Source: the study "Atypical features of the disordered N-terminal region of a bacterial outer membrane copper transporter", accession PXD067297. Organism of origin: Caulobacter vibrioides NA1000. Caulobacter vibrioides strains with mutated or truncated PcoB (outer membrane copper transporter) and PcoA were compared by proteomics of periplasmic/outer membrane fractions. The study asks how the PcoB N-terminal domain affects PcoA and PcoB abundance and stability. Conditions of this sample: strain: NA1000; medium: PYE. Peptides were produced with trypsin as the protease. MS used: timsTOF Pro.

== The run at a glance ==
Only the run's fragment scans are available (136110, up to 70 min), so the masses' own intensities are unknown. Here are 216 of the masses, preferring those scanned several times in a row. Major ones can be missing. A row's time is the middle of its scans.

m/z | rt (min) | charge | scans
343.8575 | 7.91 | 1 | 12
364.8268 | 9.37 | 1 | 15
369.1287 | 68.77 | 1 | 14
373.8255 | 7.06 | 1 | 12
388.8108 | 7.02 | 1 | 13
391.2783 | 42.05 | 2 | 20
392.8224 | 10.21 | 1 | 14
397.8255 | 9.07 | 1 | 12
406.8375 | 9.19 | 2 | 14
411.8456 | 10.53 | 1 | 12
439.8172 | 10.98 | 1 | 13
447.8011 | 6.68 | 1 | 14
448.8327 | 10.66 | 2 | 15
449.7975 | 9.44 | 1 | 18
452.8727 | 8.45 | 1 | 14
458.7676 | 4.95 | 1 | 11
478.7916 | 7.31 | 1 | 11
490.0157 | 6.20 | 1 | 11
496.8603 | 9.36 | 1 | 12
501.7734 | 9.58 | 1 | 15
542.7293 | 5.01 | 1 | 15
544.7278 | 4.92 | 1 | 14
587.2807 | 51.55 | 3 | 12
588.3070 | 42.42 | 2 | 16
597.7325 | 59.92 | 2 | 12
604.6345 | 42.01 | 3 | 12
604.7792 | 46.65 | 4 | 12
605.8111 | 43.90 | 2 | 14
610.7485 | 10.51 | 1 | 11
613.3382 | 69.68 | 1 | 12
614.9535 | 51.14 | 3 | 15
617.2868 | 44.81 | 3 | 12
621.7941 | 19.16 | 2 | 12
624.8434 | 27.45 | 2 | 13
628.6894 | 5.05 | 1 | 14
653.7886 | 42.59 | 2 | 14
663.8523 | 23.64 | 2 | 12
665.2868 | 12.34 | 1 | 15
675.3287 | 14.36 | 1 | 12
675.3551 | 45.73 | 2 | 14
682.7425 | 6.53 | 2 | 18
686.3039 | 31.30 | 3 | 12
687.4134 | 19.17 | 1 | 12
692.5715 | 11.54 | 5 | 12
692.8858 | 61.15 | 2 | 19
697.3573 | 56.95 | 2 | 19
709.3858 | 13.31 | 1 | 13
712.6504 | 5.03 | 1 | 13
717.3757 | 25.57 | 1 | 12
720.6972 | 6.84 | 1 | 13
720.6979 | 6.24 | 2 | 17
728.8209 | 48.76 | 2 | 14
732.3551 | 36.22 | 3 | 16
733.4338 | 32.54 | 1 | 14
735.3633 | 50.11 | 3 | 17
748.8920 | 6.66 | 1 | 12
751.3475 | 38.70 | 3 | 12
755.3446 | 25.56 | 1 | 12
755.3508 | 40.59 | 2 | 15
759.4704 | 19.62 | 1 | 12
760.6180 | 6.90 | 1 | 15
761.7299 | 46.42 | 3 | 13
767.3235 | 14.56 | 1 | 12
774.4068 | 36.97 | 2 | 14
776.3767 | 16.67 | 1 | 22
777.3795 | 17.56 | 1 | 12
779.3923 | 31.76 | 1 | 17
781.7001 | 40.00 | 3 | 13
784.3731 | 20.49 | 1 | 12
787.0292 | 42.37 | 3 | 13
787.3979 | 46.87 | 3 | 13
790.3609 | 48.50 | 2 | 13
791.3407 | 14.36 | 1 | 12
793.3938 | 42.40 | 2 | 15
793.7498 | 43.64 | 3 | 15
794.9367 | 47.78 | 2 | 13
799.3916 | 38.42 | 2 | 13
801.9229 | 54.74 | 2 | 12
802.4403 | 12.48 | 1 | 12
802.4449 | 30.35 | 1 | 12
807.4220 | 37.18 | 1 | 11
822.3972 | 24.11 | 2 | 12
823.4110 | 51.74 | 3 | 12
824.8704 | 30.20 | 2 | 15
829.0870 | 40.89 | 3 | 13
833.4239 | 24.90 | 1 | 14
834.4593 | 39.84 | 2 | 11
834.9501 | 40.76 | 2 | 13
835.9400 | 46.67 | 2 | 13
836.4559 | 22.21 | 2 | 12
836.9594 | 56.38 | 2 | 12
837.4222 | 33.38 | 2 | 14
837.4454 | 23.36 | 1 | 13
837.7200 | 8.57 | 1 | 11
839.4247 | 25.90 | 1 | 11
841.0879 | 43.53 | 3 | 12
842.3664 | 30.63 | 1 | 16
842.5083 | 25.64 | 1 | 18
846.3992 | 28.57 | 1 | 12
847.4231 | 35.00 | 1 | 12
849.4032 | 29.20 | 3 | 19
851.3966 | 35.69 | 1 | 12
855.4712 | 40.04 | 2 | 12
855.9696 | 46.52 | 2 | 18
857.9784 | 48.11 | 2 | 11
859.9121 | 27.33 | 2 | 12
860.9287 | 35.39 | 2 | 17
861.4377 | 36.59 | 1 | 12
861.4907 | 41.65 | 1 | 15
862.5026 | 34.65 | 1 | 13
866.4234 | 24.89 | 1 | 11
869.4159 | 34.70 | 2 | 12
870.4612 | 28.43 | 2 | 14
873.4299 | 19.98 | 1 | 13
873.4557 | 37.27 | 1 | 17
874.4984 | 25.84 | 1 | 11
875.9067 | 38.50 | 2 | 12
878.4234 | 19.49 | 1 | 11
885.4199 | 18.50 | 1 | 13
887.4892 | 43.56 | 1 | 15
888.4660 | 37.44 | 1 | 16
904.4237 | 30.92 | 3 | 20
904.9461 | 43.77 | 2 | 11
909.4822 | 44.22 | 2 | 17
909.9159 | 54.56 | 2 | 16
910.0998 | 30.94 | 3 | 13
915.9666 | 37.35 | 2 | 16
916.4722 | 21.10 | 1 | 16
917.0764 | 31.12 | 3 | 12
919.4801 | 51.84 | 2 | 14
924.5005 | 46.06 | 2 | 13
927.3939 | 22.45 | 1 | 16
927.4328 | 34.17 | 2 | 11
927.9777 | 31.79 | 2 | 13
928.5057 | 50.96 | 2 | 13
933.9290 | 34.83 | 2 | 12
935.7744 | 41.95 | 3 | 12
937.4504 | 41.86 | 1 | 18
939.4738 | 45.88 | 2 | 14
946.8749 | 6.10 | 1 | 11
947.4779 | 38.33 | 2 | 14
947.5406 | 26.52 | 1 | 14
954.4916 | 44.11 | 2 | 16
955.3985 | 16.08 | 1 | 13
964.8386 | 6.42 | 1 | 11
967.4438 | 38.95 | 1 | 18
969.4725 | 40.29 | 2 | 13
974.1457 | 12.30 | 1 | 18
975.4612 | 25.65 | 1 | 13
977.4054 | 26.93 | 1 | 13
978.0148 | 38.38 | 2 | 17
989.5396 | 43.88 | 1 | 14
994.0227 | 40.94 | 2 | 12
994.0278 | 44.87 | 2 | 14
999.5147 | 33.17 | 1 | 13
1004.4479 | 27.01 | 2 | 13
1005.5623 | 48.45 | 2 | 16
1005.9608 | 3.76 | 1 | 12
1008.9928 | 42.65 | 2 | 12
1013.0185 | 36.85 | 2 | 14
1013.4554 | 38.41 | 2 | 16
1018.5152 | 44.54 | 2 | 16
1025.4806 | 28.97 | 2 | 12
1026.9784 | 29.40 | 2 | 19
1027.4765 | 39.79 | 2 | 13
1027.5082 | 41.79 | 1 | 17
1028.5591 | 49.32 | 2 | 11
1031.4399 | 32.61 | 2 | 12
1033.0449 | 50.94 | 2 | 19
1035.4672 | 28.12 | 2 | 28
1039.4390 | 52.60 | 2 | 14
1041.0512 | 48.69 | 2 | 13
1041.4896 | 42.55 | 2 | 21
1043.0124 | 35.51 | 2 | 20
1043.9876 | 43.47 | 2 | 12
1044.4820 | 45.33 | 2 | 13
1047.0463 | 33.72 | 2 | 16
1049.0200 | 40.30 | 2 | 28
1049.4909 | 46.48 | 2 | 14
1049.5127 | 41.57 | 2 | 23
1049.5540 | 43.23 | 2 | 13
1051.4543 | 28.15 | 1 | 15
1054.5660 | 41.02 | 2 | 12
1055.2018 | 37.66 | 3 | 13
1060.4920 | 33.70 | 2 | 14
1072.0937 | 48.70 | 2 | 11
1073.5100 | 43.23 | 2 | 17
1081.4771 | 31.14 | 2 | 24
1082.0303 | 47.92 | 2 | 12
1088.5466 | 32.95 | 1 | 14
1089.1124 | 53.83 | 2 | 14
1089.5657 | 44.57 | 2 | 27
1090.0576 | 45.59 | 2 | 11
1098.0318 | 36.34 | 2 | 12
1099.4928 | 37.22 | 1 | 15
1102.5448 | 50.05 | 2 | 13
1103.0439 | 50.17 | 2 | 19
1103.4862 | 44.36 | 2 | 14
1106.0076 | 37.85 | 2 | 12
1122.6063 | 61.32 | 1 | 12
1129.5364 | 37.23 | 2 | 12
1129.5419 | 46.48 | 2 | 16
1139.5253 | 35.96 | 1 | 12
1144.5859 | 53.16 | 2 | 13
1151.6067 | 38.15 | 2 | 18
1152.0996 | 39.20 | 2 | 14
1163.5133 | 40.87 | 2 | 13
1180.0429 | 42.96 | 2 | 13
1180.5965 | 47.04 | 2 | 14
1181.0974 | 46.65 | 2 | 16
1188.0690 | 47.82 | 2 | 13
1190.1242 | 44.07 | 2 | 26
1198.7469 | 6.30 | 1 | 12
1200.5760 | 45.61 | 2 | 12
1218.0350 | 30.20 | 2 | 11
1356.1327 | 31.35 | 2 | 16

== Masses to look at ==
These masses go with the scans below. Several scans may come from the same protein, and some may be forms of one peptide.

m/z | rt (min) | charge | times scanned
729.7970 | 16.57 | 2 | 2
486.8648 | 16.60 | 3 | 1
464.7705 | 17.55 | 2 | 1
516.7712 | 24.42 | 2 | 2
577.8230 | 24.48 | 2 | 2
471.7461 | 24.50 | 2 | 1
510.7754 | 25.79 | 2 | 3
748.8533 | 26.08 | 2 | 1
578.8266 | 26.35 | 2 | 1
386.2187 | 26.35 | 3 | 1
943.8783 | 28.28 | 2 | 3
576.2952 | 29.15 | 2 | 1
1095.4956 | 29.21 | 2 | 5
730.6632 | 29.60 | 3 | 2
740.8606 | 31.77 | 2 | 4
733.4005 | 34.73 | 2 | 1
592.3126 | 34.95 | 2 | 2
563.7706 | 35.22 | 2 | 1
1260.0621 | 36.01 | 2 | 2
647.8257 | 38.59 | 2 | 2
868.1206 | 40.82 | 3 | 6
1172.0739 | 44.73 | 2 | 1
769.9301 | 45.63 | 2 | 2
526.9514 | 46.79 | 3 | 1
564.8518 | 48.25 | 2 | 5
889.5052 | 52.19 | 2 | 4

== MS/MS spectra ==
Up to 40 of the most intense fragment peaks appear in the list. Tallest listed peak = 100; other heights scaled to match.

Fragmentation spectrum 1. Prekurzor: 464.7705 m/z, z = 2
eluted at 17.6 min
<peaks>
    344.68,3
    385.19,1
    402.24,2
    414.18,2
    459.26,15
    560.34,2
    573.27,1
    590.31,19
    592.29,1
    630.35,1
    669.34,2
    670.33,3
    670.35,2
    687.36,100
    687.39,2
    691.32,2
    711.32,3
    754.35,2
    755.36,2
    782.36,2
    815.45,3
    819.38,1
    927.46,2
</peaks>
Best match: LKPMGGAVR
Confidence: 99%
Assignments:
<peaks>
    344.68,3 [?]
    385.19,1 [?]
    402.24,2 [y4]
    414.18,2 [?]
    459.26,15 [y5]
    560.34,2 [?]
    573.27,1 [y6-NH3]
    590.31,19 [y6]
    592.29,1 [?]
    630.35,1 [?]
    669.34,2 [?]
    670.33,3 [y7-NH3]
    670.35,2 [?]
    687.36,100 [y7]
    687.39,2 [?]
    691.32,2 [?]
    711.32,3 [?]
    754.35,2 [?]
    755.36,2 [?]
    782.36,2 [?]
    815.45,3 [y8]
    819.38,1 [?]
    927.46,2 [?]
</peaks>

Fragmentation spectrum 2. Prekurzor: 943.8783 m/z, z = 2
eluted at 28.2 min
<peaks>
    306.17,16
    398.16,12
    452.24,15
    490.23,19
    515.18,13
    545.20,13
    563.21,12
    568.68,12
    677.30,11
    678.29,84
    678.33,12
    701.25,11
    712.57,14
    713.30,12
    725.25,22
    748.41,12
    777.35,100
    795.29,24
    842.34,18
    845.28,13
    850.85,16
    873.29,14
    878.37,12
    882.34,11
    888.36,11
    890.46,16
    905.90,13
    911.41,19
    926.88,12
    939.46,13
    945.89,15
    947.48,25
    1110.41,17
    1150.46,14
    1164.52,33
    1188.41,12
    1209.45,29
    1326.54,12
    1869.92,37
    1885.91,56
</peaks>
Best match: DAGMSTC(+57.02)C(+57.02)GGIVGMGEQ(+0.98)R
Confidence: 85%
Assignments:
<peaks>
    306.17,16 [?]
    398.16,12 [?]
    452.24,15 [?]
    490.23,19 [y4]
    515.18,13 [?]
    545.20,13 [b6-H2O]
    563.21,12 [b6]
    568.68,12 [?]
    677.30,11 [?]
    678.29,84 [y6]
    678.33,12 [?]
    701.25,11 [?]
    712.57,14 [?]
    713.30,12 [y13^2+]
    725.25,22 [?]
    748.41,12 [?]
    777.35,100 [y7]
    795.29,24 [?]
    842.34,18 [y16-NH3^2+]
    845.28,13 [?]
    850.85,16 [y16^2+]
    873.29,14 [?]
    878.37,12 [?]
    882.34,11 [?]
    888.36,11 [?]
    890.46,16 [?]
    905.90,13 [?]
    911.41,19 [?]
    926.88,12 [?]
    939.46,13 [?]
    945.89,15 [?]
    947.48,25 [?]
    1110.41,17 [b11]
    1150.46,14 [?]
    1164.52,33 [y11]
    1188.41,12 [?]
    1209.45,29 [b12]
    1326.54,12 [?]
    1869.92,37 [?]
    1885.91,56 [?]
</peaks>

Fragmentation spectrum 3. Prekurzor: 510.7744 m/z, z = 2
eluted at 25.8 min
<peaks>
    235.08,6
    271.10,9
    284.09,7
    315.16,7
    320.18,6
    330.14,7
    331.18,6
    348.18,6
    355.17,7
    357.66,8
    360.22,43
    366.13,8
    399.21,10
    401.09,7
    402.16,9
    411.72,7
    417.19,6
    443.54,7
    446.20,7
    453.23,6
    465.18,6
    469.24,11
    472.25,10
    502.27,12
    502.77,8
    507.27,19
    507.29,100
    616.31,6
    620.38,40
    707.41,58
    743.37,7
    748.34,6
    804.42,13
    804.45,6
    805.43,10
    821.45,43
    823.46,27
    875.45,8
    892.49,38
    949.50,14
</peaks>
Best match: AGANSIFVGGK
Confidence: 99%
Assignments:
<peaks>
    235.08,6 [?]
    271.10,9 [?]
    284.09,7 [?]
    315.16,7 [?]
    320.18,6 [?]
    330.14,7 [?]
    331.18,6 [?]
    348.18,6 [?]
    355.17,7 [?]
    357.66,8 [?]
    360.22,43 [y4]
    366.13,8 [?]
    399.21,10 [?]
    401.09,7 [?]
    402.16,9 [?]
    411.72,7 [?]
    417.19,6 [?]
    443.54,7 [?]
    446.20,7 [?]
    453.23,6 [?]
    465.18,6 [?]
    469.24,11 [?]
    472.25,10 [?]
    502.27,12 [prec-NH3^2+]
    502.77,8 [?]
    507.27,19 [?]
    507.29,100 [y5]
    616.31,6 [?]
    620.38,40 [y6]
    707.41,58 [y7]
    743.37,7 [b8-NH3]
    748.34,6 [?]
    804.42,13 [y8-NH3]
    804.45,6 [?]
    805.43,10 [?]
    821.45,43 [y8]
    823.46,27 [?]
    875.45,8 [y9-NH3]
    892.49,38 [y9]
    949.50,14 [y10]
</peaks>

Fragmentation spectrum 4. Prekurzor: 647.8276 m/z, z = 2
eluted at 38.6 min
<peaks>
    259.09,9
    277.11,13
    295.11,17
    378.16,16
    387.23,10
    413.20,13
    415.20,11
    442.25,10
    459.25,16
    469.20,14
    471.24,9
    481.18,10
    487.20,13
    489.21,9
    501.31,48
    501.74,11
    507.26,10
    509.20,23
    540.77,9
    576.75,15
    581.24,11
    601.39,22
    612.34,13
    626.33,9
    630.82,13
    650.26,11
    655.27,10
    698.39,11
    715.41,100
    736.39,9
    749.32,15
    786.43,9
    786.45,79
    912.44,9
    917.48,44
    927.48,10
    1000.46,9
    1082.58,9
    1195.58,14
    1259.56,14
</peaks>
Best match: VDYMADVAGVVR
Confidence: 99%
Assignments:
<peaks>
    259.09,9 [?]
    277.11,13 [?]
    295.11,17 [YM internal]
    378.16,16 [b3]
    387.23,10 [?]
    413.20,13 [?]
    415.20,11 [?]
    442.25,10 [?]
    459.25,16 [y9^2+]
    469.20,14 [?]
    471.24,9 [?]
    481.18,10 [?]
    487.20,13 [?]
    489.21,9 [?]
    501.31,48 [y5]
    501.74,11 [?]
    507.26,10 [?]
    509.20,23 [b4]
    540.77,9 [y10^2+]
    576.75,15 [?]
    581.24,11 [?]
    601.39,22 [?]
    612.34,13 [?]
    626.33,9 [?]
    630.82,13 [?]
    650.26,11 [?]
    655.27,10 [?]
    698.39,11 [?]
    715.41,100 [y7]
    736.39,9 [?]
    749.32,15 [?]
    786.43,9 [?]
    786.45,79 [y8]
    912.44,9 [?]
    917.48,44 [y9]
    927.48,10 [?]
    1000.46,9 [?]
    1082.58,9 [?]
    1195.58,14 [y11]
    1259.56,14 [?]
</peaks>

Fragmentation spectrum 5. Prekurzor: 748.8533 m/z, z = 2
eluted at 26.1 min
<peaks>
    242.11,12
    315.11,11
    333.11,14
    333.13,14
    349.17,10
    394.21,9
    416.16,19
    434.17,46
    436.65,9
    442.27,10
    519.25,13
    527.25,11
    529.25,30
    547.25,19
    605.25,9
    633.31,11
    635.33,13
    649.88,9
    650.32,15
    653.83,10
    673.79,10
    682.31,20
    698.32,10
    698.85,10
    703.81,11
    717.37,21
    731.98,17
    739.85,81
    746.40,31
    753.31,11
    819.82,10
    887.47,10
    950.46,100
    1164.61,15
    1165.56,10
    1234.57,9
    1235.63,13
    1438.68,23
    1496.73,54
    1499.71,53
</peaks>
Best match: TC(+57.02)ATLGM(+15.99)LTADQAK
Confidence: 99%
Assignments:
<peaks>
    242.11,12 [?]
    315.11,11 [b3-H2O]
    333.11,14 [?]
    333.13,14 [b3]
    349.17,10 [?]
    394.21,9 [?]
    416.16,19 [b4-H2O]
    434.17,46 [b4]
    436.65,9 [?]
    442.27,10 [?]
    519.25,13 [?]
    527.25,11 [?]
    529.25,30 [b5-H2O]
    547.25,19 [b5]
    605.25,9 [?]
    633.31,11 [y6]
    635.33,13 [?]
    649.88,9 [?]
    650.32,15 [?]
    653.83,10 [?]
    673.79,10 [?]
    682.31,20 [?]
    698.32,10 [y13^2+]
    698.85,10 [?]
    703.81,11 [?]
    717.37,21 [?]
    731.98,17 [?]
    739.85,81 [prec-H2O^2+]
    746.40,31 [y7]
    753.31,11 [?]
    819.82,10 [?]
    887.47,10 [?]
    950.46,100 [y9]
    1164.61,15 [y11]
    1165.56,10 [?]
    1234.57,9 [?]
    1235.63,13 [y12]
    1438.68,23 [?]
    1496.73,54 [?]
    1499.71,53 [?]
</peaks>

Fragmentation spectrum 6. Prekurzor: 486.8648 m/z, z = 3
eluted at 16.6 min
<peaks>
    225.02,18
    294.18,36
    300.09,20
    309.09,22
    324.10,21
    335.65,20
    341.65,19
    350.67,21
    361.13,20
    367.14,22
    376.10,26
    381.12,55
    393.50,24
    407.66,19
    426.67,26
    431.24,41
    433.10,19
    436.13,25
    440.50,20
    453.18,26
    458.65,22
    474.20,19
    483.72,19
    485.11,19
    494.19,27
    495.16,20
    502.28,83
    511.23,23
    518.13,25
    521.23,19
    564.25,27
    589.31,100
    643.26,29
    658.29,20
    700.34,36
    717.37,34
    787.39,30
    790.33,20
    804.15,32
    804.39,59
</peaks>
Best match: NC(+57.02)GYC(+57.02)SQSAHFK
Confidence: 99%
Assignments:
<peaks>
    225.02,18 [?]
    294.18,36 [y2]
    300.09,20 [?]
    309.09,22 [?]
    324.10,21 [YC(+57.02) internal]
    335.65,20 [?]
    341.65,19 [?]
    350.67,21 [y6-NH3^2+]
    361.13,20 [?]
    367.14,22 [?]
    376.10,26 [?]
    381.12,55 [?]
    393.50,24 [?]
    407.66,19 [?]
    426.67,26 [?]
    431.24,41 [y3]
    433.10,19 [?]
    436.13,25 [?]
    440.50,20 [?]
    453.18,26 [?]
    458.65,22 [?]
    474.20,19 [y8-NH3^2+]
    483.72,19 [?]
    485.11,19 [?]
    494.19,27 [?]
    495.16,20 [b4]
    502.28,83 [y4]
    511.23,23 [?]
    518.13,25 [?]
    521.23,19 [?]
    564.25,27 [y9^2+]
    589.31,100 [y5]
    643.26,29 [?]
    658.29,20 [?]
    700.34,36 [y6-NH3]
    717.37,34 [y6]
    787.39,30 [?]
    790.33,20 [?]
    804.15,32 [?]
    804.39,59 [y7]
</peaks>

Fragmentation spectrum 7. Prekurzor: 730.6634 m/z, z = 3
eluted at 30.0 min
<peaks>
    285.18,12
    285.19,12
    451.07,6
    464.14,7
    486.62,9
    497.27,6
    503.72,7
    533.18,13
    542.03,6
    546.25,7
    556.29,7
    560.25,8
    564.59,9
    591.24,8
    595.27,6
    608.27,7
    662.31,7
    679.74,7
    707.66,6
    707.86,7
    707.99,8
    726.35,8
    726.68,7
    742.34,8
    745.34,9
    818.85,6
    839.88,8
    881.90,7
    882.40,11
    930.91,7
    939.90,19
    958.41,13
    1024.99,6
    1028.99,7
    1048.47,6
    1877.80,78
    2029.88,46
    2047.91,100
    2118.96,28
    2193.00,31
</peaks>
Best match: AAGLDYYNHNLDTGPDYYK
Confidence: 90%
Assignments:
<peaks>
    285.18,12 [?]
    285.19,12 [?]
    451.07,6 [?]
    464.14,7 [?]
    486.62,9 [?]
    497.27,6 [?]
    503.72,7 [?]
    533.18,13 [?]
    542.03,6 [?]
    546.25,7 [?]
    556.29,7 [?]
    560.25,8 [b10^2+]
    564.59,9 [?]
    591.24,8 [?]
    595.27,6 [?]
    608.27,7 [b11-NH3^2+]
    662.31,7 [?]
    679.74,7 [?]
    707.66,6 [?]
    707.86,7 [?]
    707.99,8 [?]
    726.35,8 [?]
    726.68,7 [?]
    742.34,8 [y6]
    745.34,9 [?]
    818.85,6 [?]
    839.88,8 [?]
    881.90,7 [y14^2+]
    882.40,11 [y14^2+ isotope]
    930.91,7 [?]
    939.90,19 [?]
    958.41,13 [y8]
    1024.99,6 [?]
    1028.99,7 [?]
    1048.47,6 [?]
    1877.80,78 [y15]
    2029.88,46 [y17-H2O]
    2047.91,100 [y17]
    2118.96,28 [y18]
    2193.00,31 [?]
</peaks>

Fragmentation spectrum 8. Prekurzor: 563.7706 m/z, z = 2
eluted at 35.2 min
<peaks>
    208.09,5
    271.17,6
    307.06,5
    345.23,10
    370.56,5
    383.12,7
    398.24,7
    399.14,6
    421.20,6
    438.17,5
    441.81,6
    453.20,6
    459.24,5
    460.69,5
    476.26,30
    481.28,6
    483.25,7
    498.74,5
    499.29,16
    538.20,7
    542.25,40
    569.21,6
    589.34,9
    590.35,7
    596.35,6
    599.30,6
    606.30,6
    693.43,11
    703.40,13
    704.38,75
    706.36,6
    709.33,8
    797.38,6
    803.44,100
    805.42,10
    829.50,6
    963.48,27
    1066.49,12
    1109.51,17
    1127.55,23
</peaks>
Best match: YC(+57.02)VDIMAVR
Confidence: 99%
Assignments:
<peaks>
    208.09,5 [?]
    271.17,6 [?]
    307.06,5 [?]
    345.23,10 [y3]
    370.56,5 [?]
    383.12,7 [?]
    398.24,7 [?]
    399.14,6 [?]
    421.20,6 [?]
    438.17,5 [?]
    441.81,6 [?]
    453.20,6 [?]
    459.24,5 [y4-NH3]
    460.69,5 [?]
    476.26,30 [y4]
    481.28,6 [?]
    483.25,7 [?]
    498.74,5 [?]
    499.29,16 [?]
    538.20,7 [b4]
    542.25,40 [?]
    569.21,6 [?]
    589.34,9 [y5]
    590.35,7 [?]
    596.35,6 [?]
    599.30,6 [?]
    606.30,6 [?]
    693.43,11 [?]
    703.40,13 [?]
    704.38,75 [y6]
    706.36,6 [?]
    709.33,8 [?]
    797.38,6 [?]
    803.44,100 [y7]
    805.42,10 [?]
    829.50,6 [?]
    963.48,27 [y8]
    1066.49,12 [?]
    1109.51,17 [?]
    1127.55,23 [?]
</peaks>

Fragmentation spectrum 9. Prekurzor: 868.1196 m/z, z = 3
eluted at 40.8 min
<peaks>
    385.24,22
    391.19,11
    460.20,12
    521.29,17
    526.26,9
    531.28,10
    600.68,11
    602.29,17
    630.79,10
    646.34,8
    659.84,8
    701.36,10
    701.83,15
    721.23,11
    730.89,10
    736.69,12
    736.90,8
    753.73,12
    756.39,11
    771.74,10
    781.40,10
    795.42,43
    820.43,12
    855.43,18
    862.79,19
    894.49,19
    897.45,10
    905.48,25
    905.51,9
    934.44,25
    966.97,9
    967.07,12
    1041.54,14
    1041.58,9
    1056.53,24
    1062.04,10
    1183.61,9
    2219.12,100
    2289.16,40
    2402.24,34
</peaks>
Best match: no peptide assigned

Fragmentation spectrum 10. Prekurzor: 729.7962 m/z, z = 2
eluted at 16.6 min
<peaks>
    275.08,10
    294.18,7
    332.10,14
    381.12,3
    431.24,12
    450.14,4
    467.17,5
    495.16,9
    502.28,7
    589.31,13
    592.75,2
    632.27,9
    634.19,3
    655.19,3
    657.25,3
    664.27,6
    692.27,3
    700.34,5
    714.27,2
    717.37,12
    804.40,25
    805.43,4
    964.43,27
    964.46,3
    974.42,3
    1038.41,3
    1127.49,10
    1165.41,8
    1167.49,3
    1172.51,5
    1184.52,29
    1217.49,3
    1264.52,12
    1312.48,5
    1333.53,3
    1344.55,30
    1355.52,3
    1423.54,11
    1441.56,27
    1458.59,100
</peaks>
Same neutral mass as scan 6, in a different charge state and at about the same time. Recurring here: scan 6's b4, y2, y3, y4, y5, y6 and y7.
Best match: NC(+57.02)GYC(+57.02)SQSAHFK
Confidence: 99%
Assignments:
<peaks>
    275.08,10 [b2]
    294.18,7 [y2]
    332.10,14 [b3]
    381.12,3 [C(+57.02)GY internal]
    431.24,12 [y3]
    450.14,4 [?]
    467.17,5 [a4]
    495.16,9 [b4]
    502.28,7 [y4]
    589.31,13 [y5]
    592.75,2 [y10^2+]
    632.27,9 [?]
    634.19,3 [?]
    655.19,3 [b5]
    657.25,3 [?]
    664.27,6 [y11-NH3^2+]
    692.27,3 [?]
    700.34,5 [y6-NH3]
    714.27,2 [?]
    717.37,12 [y6]
    804.40,25 [y7]
    805.43,4 [?]
    964.43,27 [y8]
    964.46,3 [?]
    974.42,3 [?]
    1038.41,3 [?]
    1127.49,10 [y9]
    1165.41,8 [b10]
    1167.49,3 [y10-NH3]
    1172.51,5 [?]
    1184.52,29 [y10]
    1217.49,3 [?]
    1264.52,12 [?]
    1312.48,5 [b11]
    1333.53,3 [?]
    1344.55,30 [y11]
    1355.52,3 [?]
    1423.54,11 [?]
    1441.56,27 [?]
    1458.59,100 [prec]
</peaks>

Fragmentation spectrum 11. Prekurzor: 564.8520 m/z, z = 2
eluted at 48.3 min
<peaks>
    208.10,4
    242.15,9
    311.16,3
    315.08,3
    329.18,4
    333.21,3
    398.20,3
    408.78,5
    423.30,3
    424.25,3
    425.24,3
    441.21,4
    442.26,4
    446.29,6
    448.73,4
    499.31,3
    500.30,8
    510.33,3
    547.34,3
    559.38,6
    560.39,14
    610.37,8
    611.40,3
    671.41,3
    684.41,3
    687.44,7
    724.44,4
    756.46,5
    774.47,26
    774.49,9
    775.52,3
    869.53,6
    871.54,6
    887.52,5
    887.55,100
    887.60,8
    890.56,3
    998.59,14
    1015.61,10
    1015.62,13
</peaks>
Best match: IQLSQLLSVK
Confidence: 99%
Assignments:
<peaks>
    208.10,4 [?]
    242.15,9 [b2]
    311.16,3 [?]
    315.08,3 [?]
    329.18,4 [QLS internal]
    333.21,3 [y3]
    398.20,3 [?]
    408.78,5 [?]
    423.30,3 [?]
    424.25,3 [b4-H2O]
    425.24,3 [b4-NH3]
    441.21,4 [?]
    442.26,4 [b4]
    446.29,6 [y4]
    448.73,4 [?]
    499.31,3 [y9-H2O^2+]
    500.30,8 [?]
    510.33,3 [?]
    547.34,3 [?]
    559.38,6 [y5]
    560.39,14 [?]
    610.37,8 [?]
    611.40,3 [?]
    671.41,3 [?]
    684.41,3 [?]
    687.44,7 [y6]
    724.44,4 [?]
    756.46,5 [y7-H2O]
    774.47,26 [y7]
    774.49,9 [?]
    775.52,3 [?]
    869.53,6 [y8-H2O]
    871.54,6 [?]
    887.52,5 [?]
    887.55,100 [y8]
    887.60,8 [?]
    890.56,3 [?]
    998.59,14 [y9-NH3]
    1015.61,10 [?]
    1015.62,13 [y9]
</peaks>

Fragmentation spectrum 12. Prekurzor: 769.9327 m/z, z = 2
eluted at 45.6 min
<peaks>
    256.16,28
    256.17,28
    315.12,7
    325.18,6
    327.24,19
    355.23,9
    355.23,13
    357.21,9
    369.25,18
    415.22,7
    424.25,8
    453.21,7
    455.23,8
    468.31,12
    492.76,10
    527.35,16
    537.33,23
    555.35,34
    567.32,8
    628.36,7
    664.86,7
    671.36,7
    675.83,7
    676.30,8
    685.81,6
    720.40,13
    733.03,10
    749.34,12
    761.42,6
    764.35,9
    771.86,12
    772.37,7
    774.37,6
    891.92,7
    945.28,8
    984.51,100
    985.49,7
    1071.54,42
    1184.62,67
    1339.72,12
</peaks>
Best match: VVGVLSPIEQLGGDR
Confidence: 90%
Assignments:
<peaks>
    256.16,28 [?]
    256.17,28 [b3]
    315.12,7 [?]
    325.18,6 [?]
    327.24,19 [a4]
    355.23,9 [?]
    355.23,13 [b4]
    357.21,9 [GVLS internal]
    369.25,18 [VGVL internal]
    415.22,7 [?]
    424.25,8 [?]
    453.21,7 [?]
    455.23,8 [?]
    468.31,12 [b5]
    492.76,10 [y9^2+]
    527.35,16 [a6]
    537.33,23 [b6-H2O]
    555.35,34 [b6]
    567.32,8 [?]
    628.36,7 [?]
    664.86,7 [?]
    671.36,7 [?]
    675.83,7 [?]
    676.30,8 [?]
    685.81,6 [?]
    720.40,13 [y14^2+]
    733.03,10 [?]
    749.34,12 [?]
    761.42,6 [prec-NH3^2+]
    764.35,9 [?]
    771.86,12 [?]
    772.37,7 [?]
    774.37,6 [y7]
    891.92,7 [?]
    945.28,8 [?]
    984.51,100 [y9]
    985.49,7 [?]
    1071.54,42 [y10]
    1184.62,67 [y11]
    1339.72,12 [?]
</peaks>

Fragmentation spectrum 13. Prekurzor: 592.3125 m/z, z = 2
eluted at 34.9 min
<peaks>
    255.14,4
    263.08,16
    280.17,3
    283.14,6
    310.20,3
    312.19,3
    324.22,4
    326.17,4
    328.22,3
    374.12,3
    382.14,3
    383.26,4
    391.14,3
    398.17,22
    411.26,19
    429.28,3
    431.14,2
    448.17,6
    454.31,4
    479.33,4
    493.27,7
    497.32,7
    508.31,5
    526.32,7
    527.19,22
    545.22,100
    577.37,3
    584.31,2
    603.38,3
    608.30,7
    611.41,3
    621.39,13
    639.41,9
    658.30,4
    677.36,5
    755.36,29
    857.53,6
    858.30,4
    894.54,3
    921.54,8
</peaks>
Best match: LLTTPLPGQDE
Confidence: 99%
Assignments:
<peaks>
    255.14,4 [?]
    263.08,16 [y2]
    280.17,3 [?]
    283.14,6 [?]
    310.20,3 [?]
    312.19,3 [?]
    324.22,4 [?]
    326.17,4 [?]
    328.22,3 [b3]
    374.12,3 [y3-NH3]
    382.14,3 [?]
    383.26,4 [?]
    391.14,3 [y3]
    398.17,22 [PGQD internal]
    411.26,19 [b4-H2O]
    429.28,3 [?]
    431.14,2 [y4-NH3]
    448.17,6 [y4]
    454.31,4 [?]
    479.33,4 [?]
    493.27,7 [?]
    497.32,7 [?]
    508.31,5 [b5-H2O]
    526.32,7 [b5]
    527.19,22 [?]
    545.22,100 [y5]
    577.37,3 [?]
    584.31,2 [?]
    603.38,3 [?]
    608.30,7 [PLPGQD internal]
    611.41,3 [a6]
    621.39,13 [b6-H2O]
    639.41,9 [b6]
    658.30,4 [y6]
    677.36,5 [?]
    755.36,29 [y7]
    857.53,6 [?]
    858.30,4 [?]
    894.54,3 [?]
    921.54,8 [b9]
</peaks>

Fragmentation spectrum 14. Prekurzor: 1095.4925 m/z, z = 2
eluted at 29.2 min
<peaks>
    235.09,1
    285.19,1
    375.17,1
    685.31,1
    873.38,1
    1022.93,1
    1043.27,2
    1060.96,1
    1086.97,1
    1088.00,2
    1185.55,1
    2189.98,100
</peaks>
Best match: AAGLDYYNHNLDTGPDYYK
Confidence: 60%
Assignments:
<peaks>
    235.09,1 [?]
    285.19,1 [?]
    375.17,1 [?]
    685.31,1 [y5]
    873.38,1 [y14-NH3^2+]
    1022.93,1 [?]
    1043.27,2 [?]
    1060.96,1 [?]
    1086.97,1 [prec-NH3^2+]
    1088.00,2 [?]
    1185.55,1 [y10]
    2189.98,100 [prec]
</peaks>

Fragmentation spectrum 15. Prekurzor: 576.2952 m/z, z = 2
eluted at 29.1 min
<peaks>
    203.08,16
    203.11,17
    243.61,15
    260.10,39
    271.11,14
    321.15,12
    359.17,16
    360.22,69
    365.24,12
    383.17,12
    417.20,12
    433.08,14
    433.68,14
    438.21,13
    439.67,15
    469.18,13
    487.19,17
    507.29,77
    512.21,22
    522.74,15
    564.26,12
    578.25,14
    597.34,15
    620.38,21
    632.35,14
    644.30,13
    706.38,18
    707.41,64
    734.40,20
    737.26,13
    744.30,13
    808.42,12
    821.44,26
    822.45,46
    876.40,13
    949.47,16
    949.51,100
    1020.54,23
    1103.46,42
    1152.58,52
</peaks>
Against scan 3, this peptide measures about 131.04 Da heavier. Recurring here: that scan's y4, y5, y6, y7, y8 and y10.
Best match: MAGANSIFVGGK
Confidence: 99%
Assignments:
<peaks>
    203.08,16 [?]
    203.11,17 [?]
    243.61,15 [?]
    260.10,39 [b3]
    271.11,14 [?]
    321.15,12 [?]
    359.17,16 [?]
    360.22,69 [y4]
    365.24,12 [?]
    383.17,12 [?]
    417.20,12 [?]
    433.08,14 [?]
    433.68,14 [?]
    438.21,13 [?]
    439.67,15 [?]
    469.18,13 [?]
    487.19,17 [?]
    507.29,77 [y5]
    512.21,22 [?]
    522.74,15 [?]
    564.26,12 [?]
    578.25,14 [?]
    597.34,15 [?]
    620.38,21 [y6]
    632.35,14 [?]
    644.30,13 [?]
    706.38,18 [?]
    707.41,64 [y7]
    734.40,20 [?]
    737.26,13 [?]
    744.30,13 [?]
    808.42,12 [?]
    821.44,26 [y8]
    822.45,46 [?]
    876.40,13 [?]
    949.47,16 [?]
    949.51,100 [y10]
    1020.54,23 [y11]
    1103.46,42 [?]
    1152.58,52 [?]
</peaks>

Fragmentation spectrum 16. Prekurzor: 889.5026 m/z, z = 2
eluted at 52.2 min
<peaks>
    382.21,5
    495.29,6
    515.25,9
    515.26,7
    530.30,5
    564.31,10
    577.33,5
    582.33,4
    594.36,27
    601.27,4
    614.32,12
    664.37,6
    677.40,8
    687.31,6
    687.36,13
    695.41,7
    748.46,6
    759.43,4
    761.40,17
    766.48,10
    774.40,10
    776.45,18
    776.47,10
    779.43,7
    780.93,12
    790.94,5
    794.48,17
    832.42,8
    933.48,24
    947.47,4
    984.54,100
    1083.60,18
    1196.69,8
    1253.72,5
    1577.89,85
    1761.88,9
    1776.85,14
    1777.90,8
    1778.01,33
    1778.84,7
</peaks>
Best match: SLPINGLVPISGTPLGDK
Confidence: 90%
Assignments:
<peaks>
    382.21,5 [PING internal]
    495.29,6 [?]
    515.25,9 [?]
    515.26,7 [?]
    530.30,5 [?]
    564.31,10 [b6-H2O]
    577.33,5 [?]
    582.33,4 [b6]
    594.36,27 [PINGLV internal]
    601.27,4 [?]
    614.32,12 [?]
    664.37,6 [?]
    677.40,8 [b7-H2O]
    687.31,6 [?]
    687.36,13 [y7]
    695.41,7 [b7]
    748.46,6 [?]
    759.43,4 [?]
    761.40,17 [?]
    766.48,10 [a8]
    774.40,10 [y8]
    776.45,18 [?]
    776.47,10 [b8-H2O]
    779.43,7 [?]
    780.93,12 [y16-NH3^2+]
    790.94,5 [?]
    794.48,17 [b8]
    832.42,8 [?]
    933.48,24 [?]
    947.47,4 [?]
    984.54,100 [y10]
    1083.60,18 [y11]
    1196.69,8 [y12]
    1253.72,5 [y13]
    1577.89,85 [y16]
    1761.88,9 [?]
    1776.85,14 [?]
    1777.90,8 [?]
    1778.01,33 [prec]
    1778.84,7 [?]
</peaks>

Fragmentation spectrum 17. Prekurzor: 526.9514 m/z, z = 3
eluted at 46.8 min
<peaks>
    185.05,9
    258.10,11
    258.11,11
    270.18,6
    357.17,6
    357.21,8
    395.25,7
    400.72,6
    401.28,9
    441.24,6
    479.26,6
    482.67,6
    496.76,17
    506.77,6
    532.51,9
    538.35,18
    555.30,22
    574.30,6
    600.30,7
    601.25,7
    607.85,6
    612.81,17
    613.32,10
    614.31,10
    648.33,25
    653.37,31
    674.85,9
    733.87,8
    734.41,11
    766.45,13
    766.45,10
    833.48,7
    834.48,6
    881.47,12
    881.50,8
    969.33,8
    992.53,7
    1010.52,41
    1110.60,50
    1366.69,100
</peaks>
Best match: IVAADVEDLDHLLR
Confidence: 99%
Assignments:
<peaks>
    185.05,9 [?]
    258.10,11 [?]
    258.11,11 [AAD internal]
    270.18,6 [?]
    357.17,6 [?]
    357.21,8 [?]
    395.25,7 [?]
    400.72,6 [?]
    401.28,9 [y3]
    441.24,6 [y7^2+]
    479.26,6 [LDHL internal]
    482.67,6 [?]
    496.76,17 [y8-H2O^2+]
    506.77,6 [?]
    532.51,9 [?]
    538.35,18 [y4]
    555.30,22 [y9^2+]
    574.30,6 [?]
    600.30,7 [?]
    601.25,7 [?]
    607.85,6 [?]
    612.81,17 [y10^2+]
    613.32,10 [?]
    614.31,10 [?]
    648.33,25 [y11^2+]
    653.37,31 [y5]
    674.85,9 [y12-H2O^2+]
    733.87,8 [?]
    734.41,11 [?]
    766.45,13 [?]
    766.45,10 [y6]
    833.48,7 [?]
    834.48,6 [?]
    881.47,12 [y7]
    881.50,8 [?]
    969.33,8 [?]
    992.53,7 [?]
    1010.52,41 [y8]
    1110.60,50 [?]
    1366.69,100 [y12]
</peaks>

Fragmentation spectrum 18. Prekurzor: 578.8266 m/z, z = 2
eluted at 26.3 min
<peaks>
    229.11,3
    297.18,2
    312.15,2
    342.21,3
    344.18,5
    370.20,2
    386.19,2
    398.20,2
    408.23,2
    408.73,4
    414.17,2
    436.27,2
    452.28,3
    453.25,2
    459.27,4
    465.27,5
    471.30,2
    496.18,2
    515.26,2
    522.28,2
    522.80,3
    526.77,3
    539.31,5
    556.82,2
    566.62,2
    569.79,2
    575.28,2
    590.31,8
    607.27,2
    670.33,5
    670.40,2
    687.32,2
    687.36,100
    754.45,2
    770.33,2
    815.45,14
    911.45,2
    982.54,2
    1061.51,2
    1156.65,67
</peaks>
Compared with scan 1, the neutral mass is about 228.11 Da heavier. The peaks in common include that scan's y5, y6, y7 and y8.
Best match: LDLKPMGGAVR
Confidence: 99%
Assignments:
<peaks>
    229.11,3 [?]
    297.18,2 [?]
    312.15,2 [?]
    342.21,3 [b3]
    344.18,5 [y7^2+]
    370.20,2 [?]
    386.19,2 [?]
    398.20,2 [?]
    408.23,2 [y8^2+]
    408.73,4 [?]
    414.17,2 [?]
    436.27,2 [?]
    452.28,3 [b4-H2O]
    453.25,2 [?]
    459.27,4 [y5]
    465.27,5 [?]
    471.30,2 [?]
    496.18,2 [?]
    515.26,2 [?]
    522.28,2 [y10^2+]
    522.80,3 [?]
    526.77,3 [?]
    539.31,5 [?]
    556.82,2 [?]
    566.62,2 [?]
    569.79,2 [?]
    575.28,2 [?]
    590.31,8 [y6]
    607.27,2 [?]
    670.33,5 [y7-NH3]
    670.40,2 [?]
    687.32,2 [?]
    687.36,100 [y7]
    754.45,2 [?]
    770.33,2 [?]
    815.45,14 [y8]
    911.45,2 [?]
    982.54,2 [b10]
    1061.51,2 [?]
    1156.65,67 [prec]
</peaks>

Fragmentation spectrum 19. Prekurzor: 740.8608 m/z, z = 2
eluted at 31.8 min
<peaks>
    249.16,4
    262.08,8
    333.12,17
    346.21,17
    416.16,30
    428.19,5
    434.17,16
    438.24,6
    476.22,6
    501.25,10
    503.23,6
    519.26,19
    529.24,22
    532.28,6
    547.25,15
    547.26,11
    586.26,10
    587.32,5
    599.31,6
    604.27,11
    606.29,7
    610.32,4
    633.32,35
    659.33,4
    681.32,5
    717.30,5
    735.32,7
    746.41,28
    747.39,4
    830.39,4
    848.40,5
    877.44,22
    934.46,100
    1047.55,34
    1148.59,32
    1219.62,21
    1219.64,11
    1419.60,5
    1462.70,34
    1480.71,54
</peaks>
Against scan 5, this peptide measures about 15.98 Da lighter. The peaks in common include scan 5's b3, b4, b5, y6 and y7. Moved by the same mass: scan 5's y9 to 934.46, y12 to 1219.64.
Best match: TC(+57.02)ATLGMLTADQAK
Confidence: 99%
Assignments:
<peaks>
    249.16,4 [?]
    262.08,8 [b2]
    333.12,17 [b3]
    346.21,17 [y3]
    416.16,30 [b4-H2O]
    428.19,5 [?]
    434.17,16 [b4]
    438.24,6 [?]
    476.22,6 [?]
    501.25,10 [?]
    503.23,6 [?]
    519.26,19 [a5]
    529.24,22 [b5-H2O]
    532.28,6 [y5]
    547.25,15 [b5]
    547.26,11 [?]
    586.26,10 [b6-H2O]
    587.32,5 [?]
    599.31,6 [?]
    604.27,11 [b6]
    606.29,7 [?]
    610.32,4 [y12^2+]
    633.32,35 [y6]
    659.33,4 [?]
    681.32,5 [y13-H2O^2+]
    717.30,5 [b7-H2O]
    735.32,7 [b7]
    746.41,28 [y7]
    747.39,4 [?]
    830.39,4 [b8-H2O]
    848.40,5 [b8]
    877.44,22 [y8]
    934.46,100 [y9]
    1047.55,34 [y10]
    1148.59,32 [y11]
    1219.62,21 [?]
    1219.64,11 [y12]
    1419.60,5 [?]
    1462.70,34 [?]
    1480.71,54 [prec]
</peaks>

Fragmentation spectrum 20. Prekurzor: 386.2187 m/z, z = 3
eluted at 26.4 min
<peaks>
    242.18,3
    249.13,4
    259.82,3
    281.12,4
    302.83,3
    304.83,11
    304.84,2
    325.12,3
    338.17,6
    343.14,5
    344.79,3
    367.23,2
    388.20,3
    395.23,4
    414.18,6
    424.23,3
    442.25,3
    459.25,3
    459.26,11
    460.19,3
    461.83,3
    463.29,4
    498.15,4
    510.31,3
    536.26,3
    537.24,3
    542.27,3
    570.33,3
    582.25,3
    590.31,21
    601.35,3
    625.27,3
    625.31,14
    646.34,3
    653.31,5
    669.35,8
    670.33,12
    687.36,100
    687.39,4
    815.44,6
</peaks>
Same neutral mass as scan 18, in a different charge state and at about the same time. Recurring here: scan 18's y5, y6, y7 and y8.
Best match: LDLKPMGGAVR
Confidence: 70%
Assignments:
<peaks>
    242.18,3 [?]
    249.13,4 [?]
    259.82,3 [?]
    281.12,4 [?]
    302.83,3 [?]
    304.83,11 [?]
    304.84,2 [?]
    325.12,3 [?]
    338.17,6 [?]
    343.14,5 [?]
    344.79,3 [?]
    367.23,2 [?]
    388.20,3 [?]
    395.23,4 [?]
    414.18,6 [PMGGA internal]
    424.23,3 [?]
    442.25,3 [?]
    459.25,3 [?]
    459.26,11 [y5]
    460.19,3 [?]
    461.83,3 [?]
    463.29,4 [?]
    498.15,4 [?]
    510.31,3 [?]
    536.26,3 [?]
    537.24,3 [?]
    542.27,3 [?]
    570.33,3 [?]
    582.25,3 [?]
    590.31,21 [y6]
    601.35,3 [?]
    625.27,3 [?]
    625.31,14 [?]
    646.34,3 [?]
    653.31,5 [?]
    669.35,8 [?]
    670.33,12 [y7-NH3]
    687.36,100 [y7]
    687.39,4 [?]
    815.44,6 [y8]
</peaks>

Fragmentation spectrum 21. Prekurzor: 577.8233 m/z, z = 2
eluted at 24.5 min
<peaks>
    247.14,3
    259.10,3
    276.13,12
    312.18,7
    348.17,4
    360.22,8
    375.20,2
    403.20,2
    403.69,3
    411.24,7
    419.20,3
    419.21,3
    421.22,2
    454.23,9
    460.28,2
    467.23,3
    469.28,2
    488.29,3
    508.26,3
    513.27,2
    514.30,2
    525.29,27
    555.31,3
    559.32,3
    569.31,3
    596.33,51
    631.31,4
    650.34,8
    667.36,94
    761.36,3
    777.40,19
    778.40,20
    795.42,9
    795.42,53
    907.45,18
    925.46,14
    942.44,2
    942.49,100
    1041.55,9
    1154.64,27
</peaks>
Best match: LVFQAANVHR
Confidence: 99%
Assignments:
<peaks>
    247.14,3 [VF internal]
    259.10,3 [?]
    276.13,12 [?]
    312.18,7 [y2]
    348.17,4 [?]
    360.22,8 [b3]
    375.20,2 [?]
    403.20,2 [?]
    403.69,3 [?]
    411.24,7 [y3]
    419.20,3 [?]
    419.21,3 [?]
    421.22,2 [?]
    454.23,9 [?]
    460.28,2 [?]
    467.23,3 [?]
    469.28,2 [?]
    488.29,3 [b4]
    508.26,3 [y4-NH3]
    513.27,2 [?]
    514.30,2 [?]
    525.29,27 [y4]
    555.31,3 [?]
    559.32,3 [b5]
    569.31,3 [prec-NH3^2+]
    596.33,51 [y5]
    631.31,4 [?]
    650.34,8 [y6-NH3]
    667.36,94 [y6]
    761.36,3 [?]
    777.40,19 [?]
    778.40,20 [y7-NH3]
    795.42,9 [?]
    795.42,53 [y7]
    907.45,18 [?]
    925.46,14 [y8-NH3]
    942.44,2 [?]
    942.49,100 [y8]
    1041.55,9 [y9]
    1154.64,27 [prec]
</peaks>

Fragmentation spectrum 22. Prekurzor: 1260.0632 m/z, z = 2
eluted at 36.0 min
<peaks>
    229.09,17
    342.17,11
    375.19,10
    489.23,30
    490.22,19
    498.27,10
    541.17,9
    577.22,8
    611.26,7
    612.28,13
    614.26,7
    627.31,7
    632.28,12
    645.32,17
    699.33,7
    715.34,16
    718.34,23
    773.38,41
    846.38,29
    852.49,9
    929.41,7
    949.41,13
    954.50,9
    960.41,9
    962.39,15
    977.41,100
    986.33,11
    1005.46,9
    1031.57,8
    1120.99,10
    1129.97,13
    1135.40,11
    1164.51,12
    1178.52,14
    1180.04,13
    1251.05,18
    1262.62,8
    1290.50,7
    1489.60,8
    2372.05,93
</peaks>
Best match: MSALNNSGAMPNDDAGSLQGVNNIE
Confidence: 90%
Assignments:
<peaks>
    229.09,17 [NN internal]
    342.17,11 [?]
    375.19,10 [y3]
    489.23,30 [y4]
    490.22,19 [?]
    498.27,10 [?]
    541.17,9 [?]
    577.22,8 [?]
    611.26,7 [?]
    612.28,13 [?]
    614.26,7 [b6-NH3]
    627.31,7 [y6-H2O]
    632.28,12 [?]
    645.32,17 [y6]
    699.33,7 [?]
    715.34,16 [?]
    718.34,23 [?]
    773.38,41 [y7]
    846.38,29 [b9]
    852.49,9 [?]
    929.41,7 [?]
    949.41,13 [?]
    954.50,9 [?]
    960.41,9 [?]
    962.39,15 [?]
    977.41,100 [b10]
    986.33,11 [?]
    1005.46,9 [?]
    1031.57,8 [?]
    1120.99,10 [?]
    1129.97,13 [?]
    1135.40,11 [?]
    1164.51,12 [?]
    1178.52,14 [?]
    1180.04,13 [?]
    1251.05,18 [prec-H2O^2+]
    1262.62,8 [?]
    1290.50,7 [?]
    1489.60,8 [b15]
    2372.05,93 [b24]
</peaks>

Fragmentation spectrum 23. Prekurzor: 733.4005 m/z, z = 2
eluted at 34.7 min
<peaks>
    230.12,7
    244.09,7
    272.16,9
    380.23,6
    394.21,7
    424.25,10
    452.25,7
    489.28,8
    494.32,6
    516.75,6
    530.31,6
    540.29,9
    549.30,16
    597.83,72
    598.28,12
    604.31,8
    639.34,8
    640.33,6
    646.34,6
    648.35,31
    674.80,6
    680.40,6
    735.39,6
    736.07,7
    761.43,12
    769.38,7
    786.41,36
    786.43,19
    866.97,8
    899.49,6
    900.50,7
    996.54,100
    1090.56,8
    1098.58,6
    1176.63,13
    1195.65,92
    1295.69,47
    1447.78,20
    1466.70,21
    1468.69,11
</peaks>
Best match: GLTPTPLPAEISNR
Confidence: 99%
Assignments:
<peaks>
    230.12,7 [?]
    244.09,7 [?]
    272.16,9 [b3]
    380.23,6 [?]
    394.21,7 [?]
    424.25,10 [?]
    452.25,7 [b5-H2O]
    489.28,8 [y4]
    494.32,6 [?]
    516.75,6 [?]
    530.31,6 [?]
    540.29,9 [y10-H2O^2+]
    549.30,16 [y10^2+]
    597.83,72 [y11^2+]
    598.28,12 [?]
    604.31,8 [?]
    639.34,8 [y12-H2O^2+]
    640.33,6 [?]
    646.34,6 [?]
    648.35,31 [y12^2+]
    674.80,6 [?]
    680.40,6 [b7]
    735.39,6 [?]
    736.07,7 [?]
    761.43,12 [?]
    769.38,7 [y7-NH3]
    786.41,36 [y7]
    786.43,19 [?]
    866.97,8 [?]
    899.49,6 [y8]
    900.50,7 [y8 isotope]
    996.54,100 [y9]
    1090.56,8 [?]
    1098.58,6 [?]
    1176.63,13 [y11-H2O]
    1195.65,92 [?]
    1295.69,47 [y12]
    1447.78,20 [?]
    1466.70,21 [?]
    1468.69,11 [?]
</peaks>

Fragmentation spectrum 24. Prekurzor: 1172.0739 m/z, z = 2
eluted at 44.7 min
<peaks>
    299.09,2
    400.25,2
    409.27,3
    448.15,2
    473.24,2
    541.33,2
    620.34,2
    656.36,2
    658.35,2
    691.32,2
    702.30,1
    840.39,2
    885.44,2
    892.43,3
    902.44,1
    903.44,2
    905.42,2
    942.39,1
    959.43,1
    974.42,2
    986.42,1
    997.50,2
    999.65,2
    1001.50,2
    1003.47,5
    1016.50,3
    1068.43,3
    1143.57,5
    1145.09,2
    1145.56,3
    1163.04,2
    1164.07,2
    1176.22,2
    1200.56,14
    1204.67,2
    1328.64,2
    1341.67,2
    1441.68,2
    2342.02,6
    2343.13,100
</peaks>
Best match: ILSINDDMIQPTPDVAC(+57.02)DAVR
Confidence: 90%
Assignments:
<peaks>
    299.09,2 [?]
    400.25,2 [?]
    409.27,3 [b4-H2O]
    448.15,2 [?]
    473.24,2 [?]
    541.33,2 [b5]
    620.34,2 [?]
    656.36,2 [b6]
    658.35,2 [?]
    691.32,2 [y6]
    702.30,1 [?]
    840.39,2 [?]
    885.44,2 [?]
    892.43,3 [?]
    902.44,1 [b8]
    903.44,2 [?]
    905.42,2 [y8]
    942.39,1 [?]
    959.43,1 [?]
    974.42,2 [?]
    986.42,1 [?]
    997.50,2 [b9-H2O]
    999.65,2 [?]
    1001.50,2 [?]
    1003.47,5 [?]
    1016.50,3 [?]
    1068.43,3 [?]
    1143.57,5 [b10]
    1145.09,2 [?]
    1145.56,3 [?]
    1163.04,2 [?]
    1164.07,2 [?]
    1176.22,2 [?]
    1200.56,14 [y11]
    1204.67,2 [?]
    1328.64,2 [y12]
    1341.67,2 [b12]
    1441.68,2 [y13]
    2342.02,6 [?]
    2343.13,100 [prec]
</peaks>

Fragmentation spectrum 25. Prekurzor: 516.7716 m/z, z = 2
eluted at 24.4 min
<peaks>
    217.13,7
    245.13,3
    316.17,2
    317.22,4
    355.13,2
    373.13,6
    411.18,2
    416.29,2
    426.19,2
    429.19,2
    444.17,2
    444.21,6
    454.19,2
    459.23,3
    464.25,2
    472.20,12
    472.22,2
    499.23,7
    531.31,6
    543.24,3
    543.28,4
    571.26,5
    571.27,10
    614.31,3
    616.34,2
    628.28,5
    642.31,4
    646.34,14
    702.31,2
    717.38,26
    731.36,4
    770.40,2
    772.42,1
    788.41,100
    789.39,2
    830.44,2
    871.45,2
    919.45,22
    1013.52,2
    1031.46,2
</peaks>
Best match: LMAADDVVAK
Confidence: 99%
Assignments:
<peaks>
    217.13,7 [a2]
    245.13,3 [b2]
    316.17,2 [b3]
    317.22,4 [y3]
    355.13,2 [?]
    373.13,6 [AADD internal]
    411.18,2 [?]
    416.29,2 [y4]
    426.19,2 [?]
    429.19,2 [?]
    444.17,2 [?]
    444.21,6 [?]
    454.19,2 [?]
    459.23,3 [?]
    464.25,2 [?]
    472.20,12 [?]
    472.22,2 [?]
    499.23,7 [?]
    531.31,6 [y5]
    543.24,3 [?]
    543.28,4 [?]
    571.26,5 [?]
    571.27,10 [?]
    614.31,3 [?]
    616.34,2 [?]
    628.28,5 [?]
    642.31,4 [?]
    646.34,14 [y6]
    702.31,2 [?]
    717.38,26 [y7]
    731.36,4 [?]
    770.40,2 [y8-H2O]
    772.42,1 [?]
    788.41,100 [y8]
    789.39,2 [?]
    830.44,2 [?]
    871.45,2 [?]
    919.45,22 [y9]
    1013.52,2 [?]
    1031.46,2 [?]
</peaks>

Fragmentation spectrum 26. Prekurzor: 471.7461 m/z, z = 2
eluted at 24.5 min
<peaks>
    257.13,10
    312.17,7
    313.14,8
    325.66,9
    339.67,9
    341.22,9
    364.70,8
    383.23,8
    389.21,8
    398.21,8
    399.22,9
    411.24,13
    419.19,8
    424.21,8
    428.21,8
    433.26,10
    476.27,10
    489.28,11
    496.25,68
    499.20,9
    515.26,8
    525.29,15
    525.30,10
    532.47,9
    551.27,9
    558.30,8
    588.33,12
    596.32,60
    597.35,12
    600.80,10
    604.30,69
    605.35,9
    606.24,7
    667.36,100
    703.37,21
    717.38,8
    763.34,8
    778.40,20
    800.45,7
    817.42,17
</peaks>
Against scan 21, this peptide measures about 212.15 Da lighter. Shared peaks include scan 21's y2, y3, y4, y5 and y6.
Best match: FQAANVHR
Confidence: 99%
Assignments:
<peaks>
    257.13,10 [AAN internal]
    312.17,7 [y2]
    313.14,8 [?]
    325.66,9 [y6-NH3^2+]
    339.67,9 [?]
    341.22,9 [?]
    364.70,8 [?]
    383.23,8 [?]
    389.21,8 [?]
    398.21,8 [y7^2+]
    399.22,9 [?]
    411.24,13 [y3]
    419.19,8 [?]
    424.21,8 [?]
    428.21,8 [?]
    433.26,10 [?]
    476.27,10 [?]
    489.28,11 [?]
    496.25,68 [?]
    499.20,9 [?]
    515.26,8 [?]
    525.29,15 [y4]
    525.30,10 [?]
    532.47,9 [?]
    551.27,9 [?]
    558.30,8 [?]
    588.33,12 [?]
    596.32,60 [y5]
    597.35,12 [?]
    600.80,10 [?]
    604.30,69 [?]
    605.35,9 [?]
    606.24,7 [?]
    667.36,100 [y6]
    703.37,21 [?]
    717.38,8 [?]
    763.34,8 [?]
    778.40,20 [y7-NH3]
    800.45,7 [?]
    817.42,17 [?]
</peaks>

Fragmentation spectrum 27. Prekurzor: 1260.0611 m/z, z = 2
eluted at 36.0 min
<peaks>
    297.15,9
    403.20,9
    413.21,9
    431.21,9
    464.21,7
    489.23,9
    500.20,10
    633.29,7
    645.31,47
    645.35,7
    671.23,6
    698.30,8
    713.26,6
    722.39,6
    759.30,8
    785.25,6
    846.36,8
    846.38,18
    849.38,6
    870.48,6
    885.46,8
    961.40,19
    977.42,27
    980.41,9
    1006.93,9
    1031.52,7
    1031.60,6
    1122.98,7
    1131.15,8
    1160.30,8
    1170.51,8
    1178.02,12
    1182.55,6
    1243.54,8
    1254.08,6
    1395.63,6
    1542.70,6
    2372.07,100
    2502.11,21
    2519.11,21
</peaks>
Same precursor as scan 22 and at about the same time. Shared peaks include scan 22's b9, b10, b24, y4 and y6.
Best match: MSALNNSGAMPNDDAGSLQGVNNIE
Confidence: 90%
Assignments:
<peaks>
    297.15,9 [?]
    403.20,9 [b4]
    413.21,9 [ALNN internal]
    431.21,9 [?]
    464.21,7 [?]
    489.23,9 [y4]
    500.20,10 [?]
    633.29,7 [?]
    645.31,47 [y6]
    645.35,7 [?]
    671.23,6 [?]
    698.30,8 [?]
    713.26,6 [?]
    722.39,6 [?]
    759.30,8 [?]
    785.25,6 [?]
    846.36,8 [?]
    846.38,18 [b9]
    849.38,6 [?]
    870.48,6 [?]
    885.46,8 [?]
    961.40,19 [?]
    977.42,27 [b10]
    980.41,9 [?]
    1006.93,9 [?]
    1031.52,7 [?]
    1031.60,6 [?]
    1122.98,7 [?]
    1131.15,8 [?]
    1160.30,8 [?]
    1170.51,8 [b12-H2O]
    1178.02,12 [?]
    1182.55,6 [?]
    1243.54,8 [?]
    1254.08,6 [?]
    1395.63,6 [?]
    1542.70,6 [y15]
    2372.07,100 [b24]
    2502.11,21 [?]
    2519.11,21 [prec]
</peaks>

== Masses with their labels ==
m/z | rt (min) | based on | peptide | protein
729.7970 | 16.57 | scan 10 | NC(+57.02)GYC(+57.02)SQSAHFK | bioB
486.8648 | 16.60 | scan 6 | NC(+57.02)GYC(+57.02)SQSAHFK | bioB
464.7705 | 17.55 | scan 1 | LKPMGGAVR | bioB
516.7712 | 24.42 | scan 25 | LMAADDVVAK | bioB
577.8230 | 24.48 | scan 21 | LVFQAANVHR | bioB
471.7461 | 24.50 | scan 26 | FQAANVHR | bioB
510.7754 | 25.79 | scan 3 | AGANSIFVGGK | bioB
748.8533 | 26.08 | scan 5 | TC(+57.02)ATLGM(+15.99)LTADQAK | bioB
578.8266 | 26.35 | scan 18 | LDLKPMGGAVR | bioB
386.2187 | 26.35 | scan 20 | LDLKPMGGAVR (uncertain) | bioB, if the peptide is right
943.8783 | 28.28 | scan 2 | DAGMSTC(+57.02)C(+57.02)GGIVGMGEQ(+0.98)R | bioB
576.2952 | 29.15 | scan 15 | MAGANSIFVGGK | bioB
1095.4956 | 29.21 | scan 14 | AAGLDYYNHNLDTGPDYYK (uncertain) | bioB, if the peptide is right
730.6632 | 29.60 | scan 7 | AAGLDYYNHNLDTGPDYYK | bioB
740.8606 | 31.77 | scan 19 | TC(+57.02)ATLGMLTADQAK | bioB
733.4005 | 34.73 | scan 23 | GLTPTPLPAEISNR | surF1
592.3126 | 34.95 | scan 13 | LLTTPLPGQDE | bioB
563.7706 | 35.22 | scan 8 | YC(+57.02)VDIMAVR | cheW
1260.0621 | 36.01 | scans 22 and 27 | MSALNNSGAMPNDDAGSLQGVNNIE | Porin (A0A0H3CBY4)
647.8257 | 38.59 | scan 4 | VDYMADVAGVVR | Porin (A0A0H3CBY4)
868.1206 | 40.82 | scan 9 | unassigned | -
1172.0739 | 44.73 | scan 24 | ILSINDDMIQPTPDVAC(+57.02)DAVR | cheW
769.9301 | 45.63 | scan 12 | VVGVLSPIEQLGGDR | surF1
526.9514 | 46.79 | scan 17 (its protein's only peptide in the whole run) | IVAADVEDLDHLLR | AsnC-family transcriptional regulator (A0A0H3CB46) (rests on one peptide)
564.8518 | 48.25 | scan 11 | IQLSQLLSVK | bioB
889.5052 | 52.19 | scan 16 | SLPINGLVPISGTPLGDK | bioB

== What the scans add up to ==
- Scans 1, 2, 3, 5, 6, 7, 10, 11, 13, 15, 16, 18, 19, 21, 25 and 26: 14 peptides of Biotin synthase (bioB, B8H640). These scans cover residues 28-37, 45-54, 61-72, 80-89, 132-145, 149-167, 187-204, 223-240, 288-310 and 318-328 of its 341 residues. Scans 14 and 20 may belong here too.
- Scans 4, 22 and 27: 2 peptides of Porin (CCNA_02982, A0A0H3CBY4). These scans cover residues 35-46 and 80-104 of its 390 residues.
- Scans 8 and 24: 2 peptides of Chemotaxis protein CheW (cheW, O87715). These scans cover residues 25-33 and 104-124 of its 155 residues.
- Scans 12 and 23: 2 peptides of SURF1-like protein (surF1, A0A0H3CD96). These scans cover residues 144-158 and 186-199 of its 228 residues.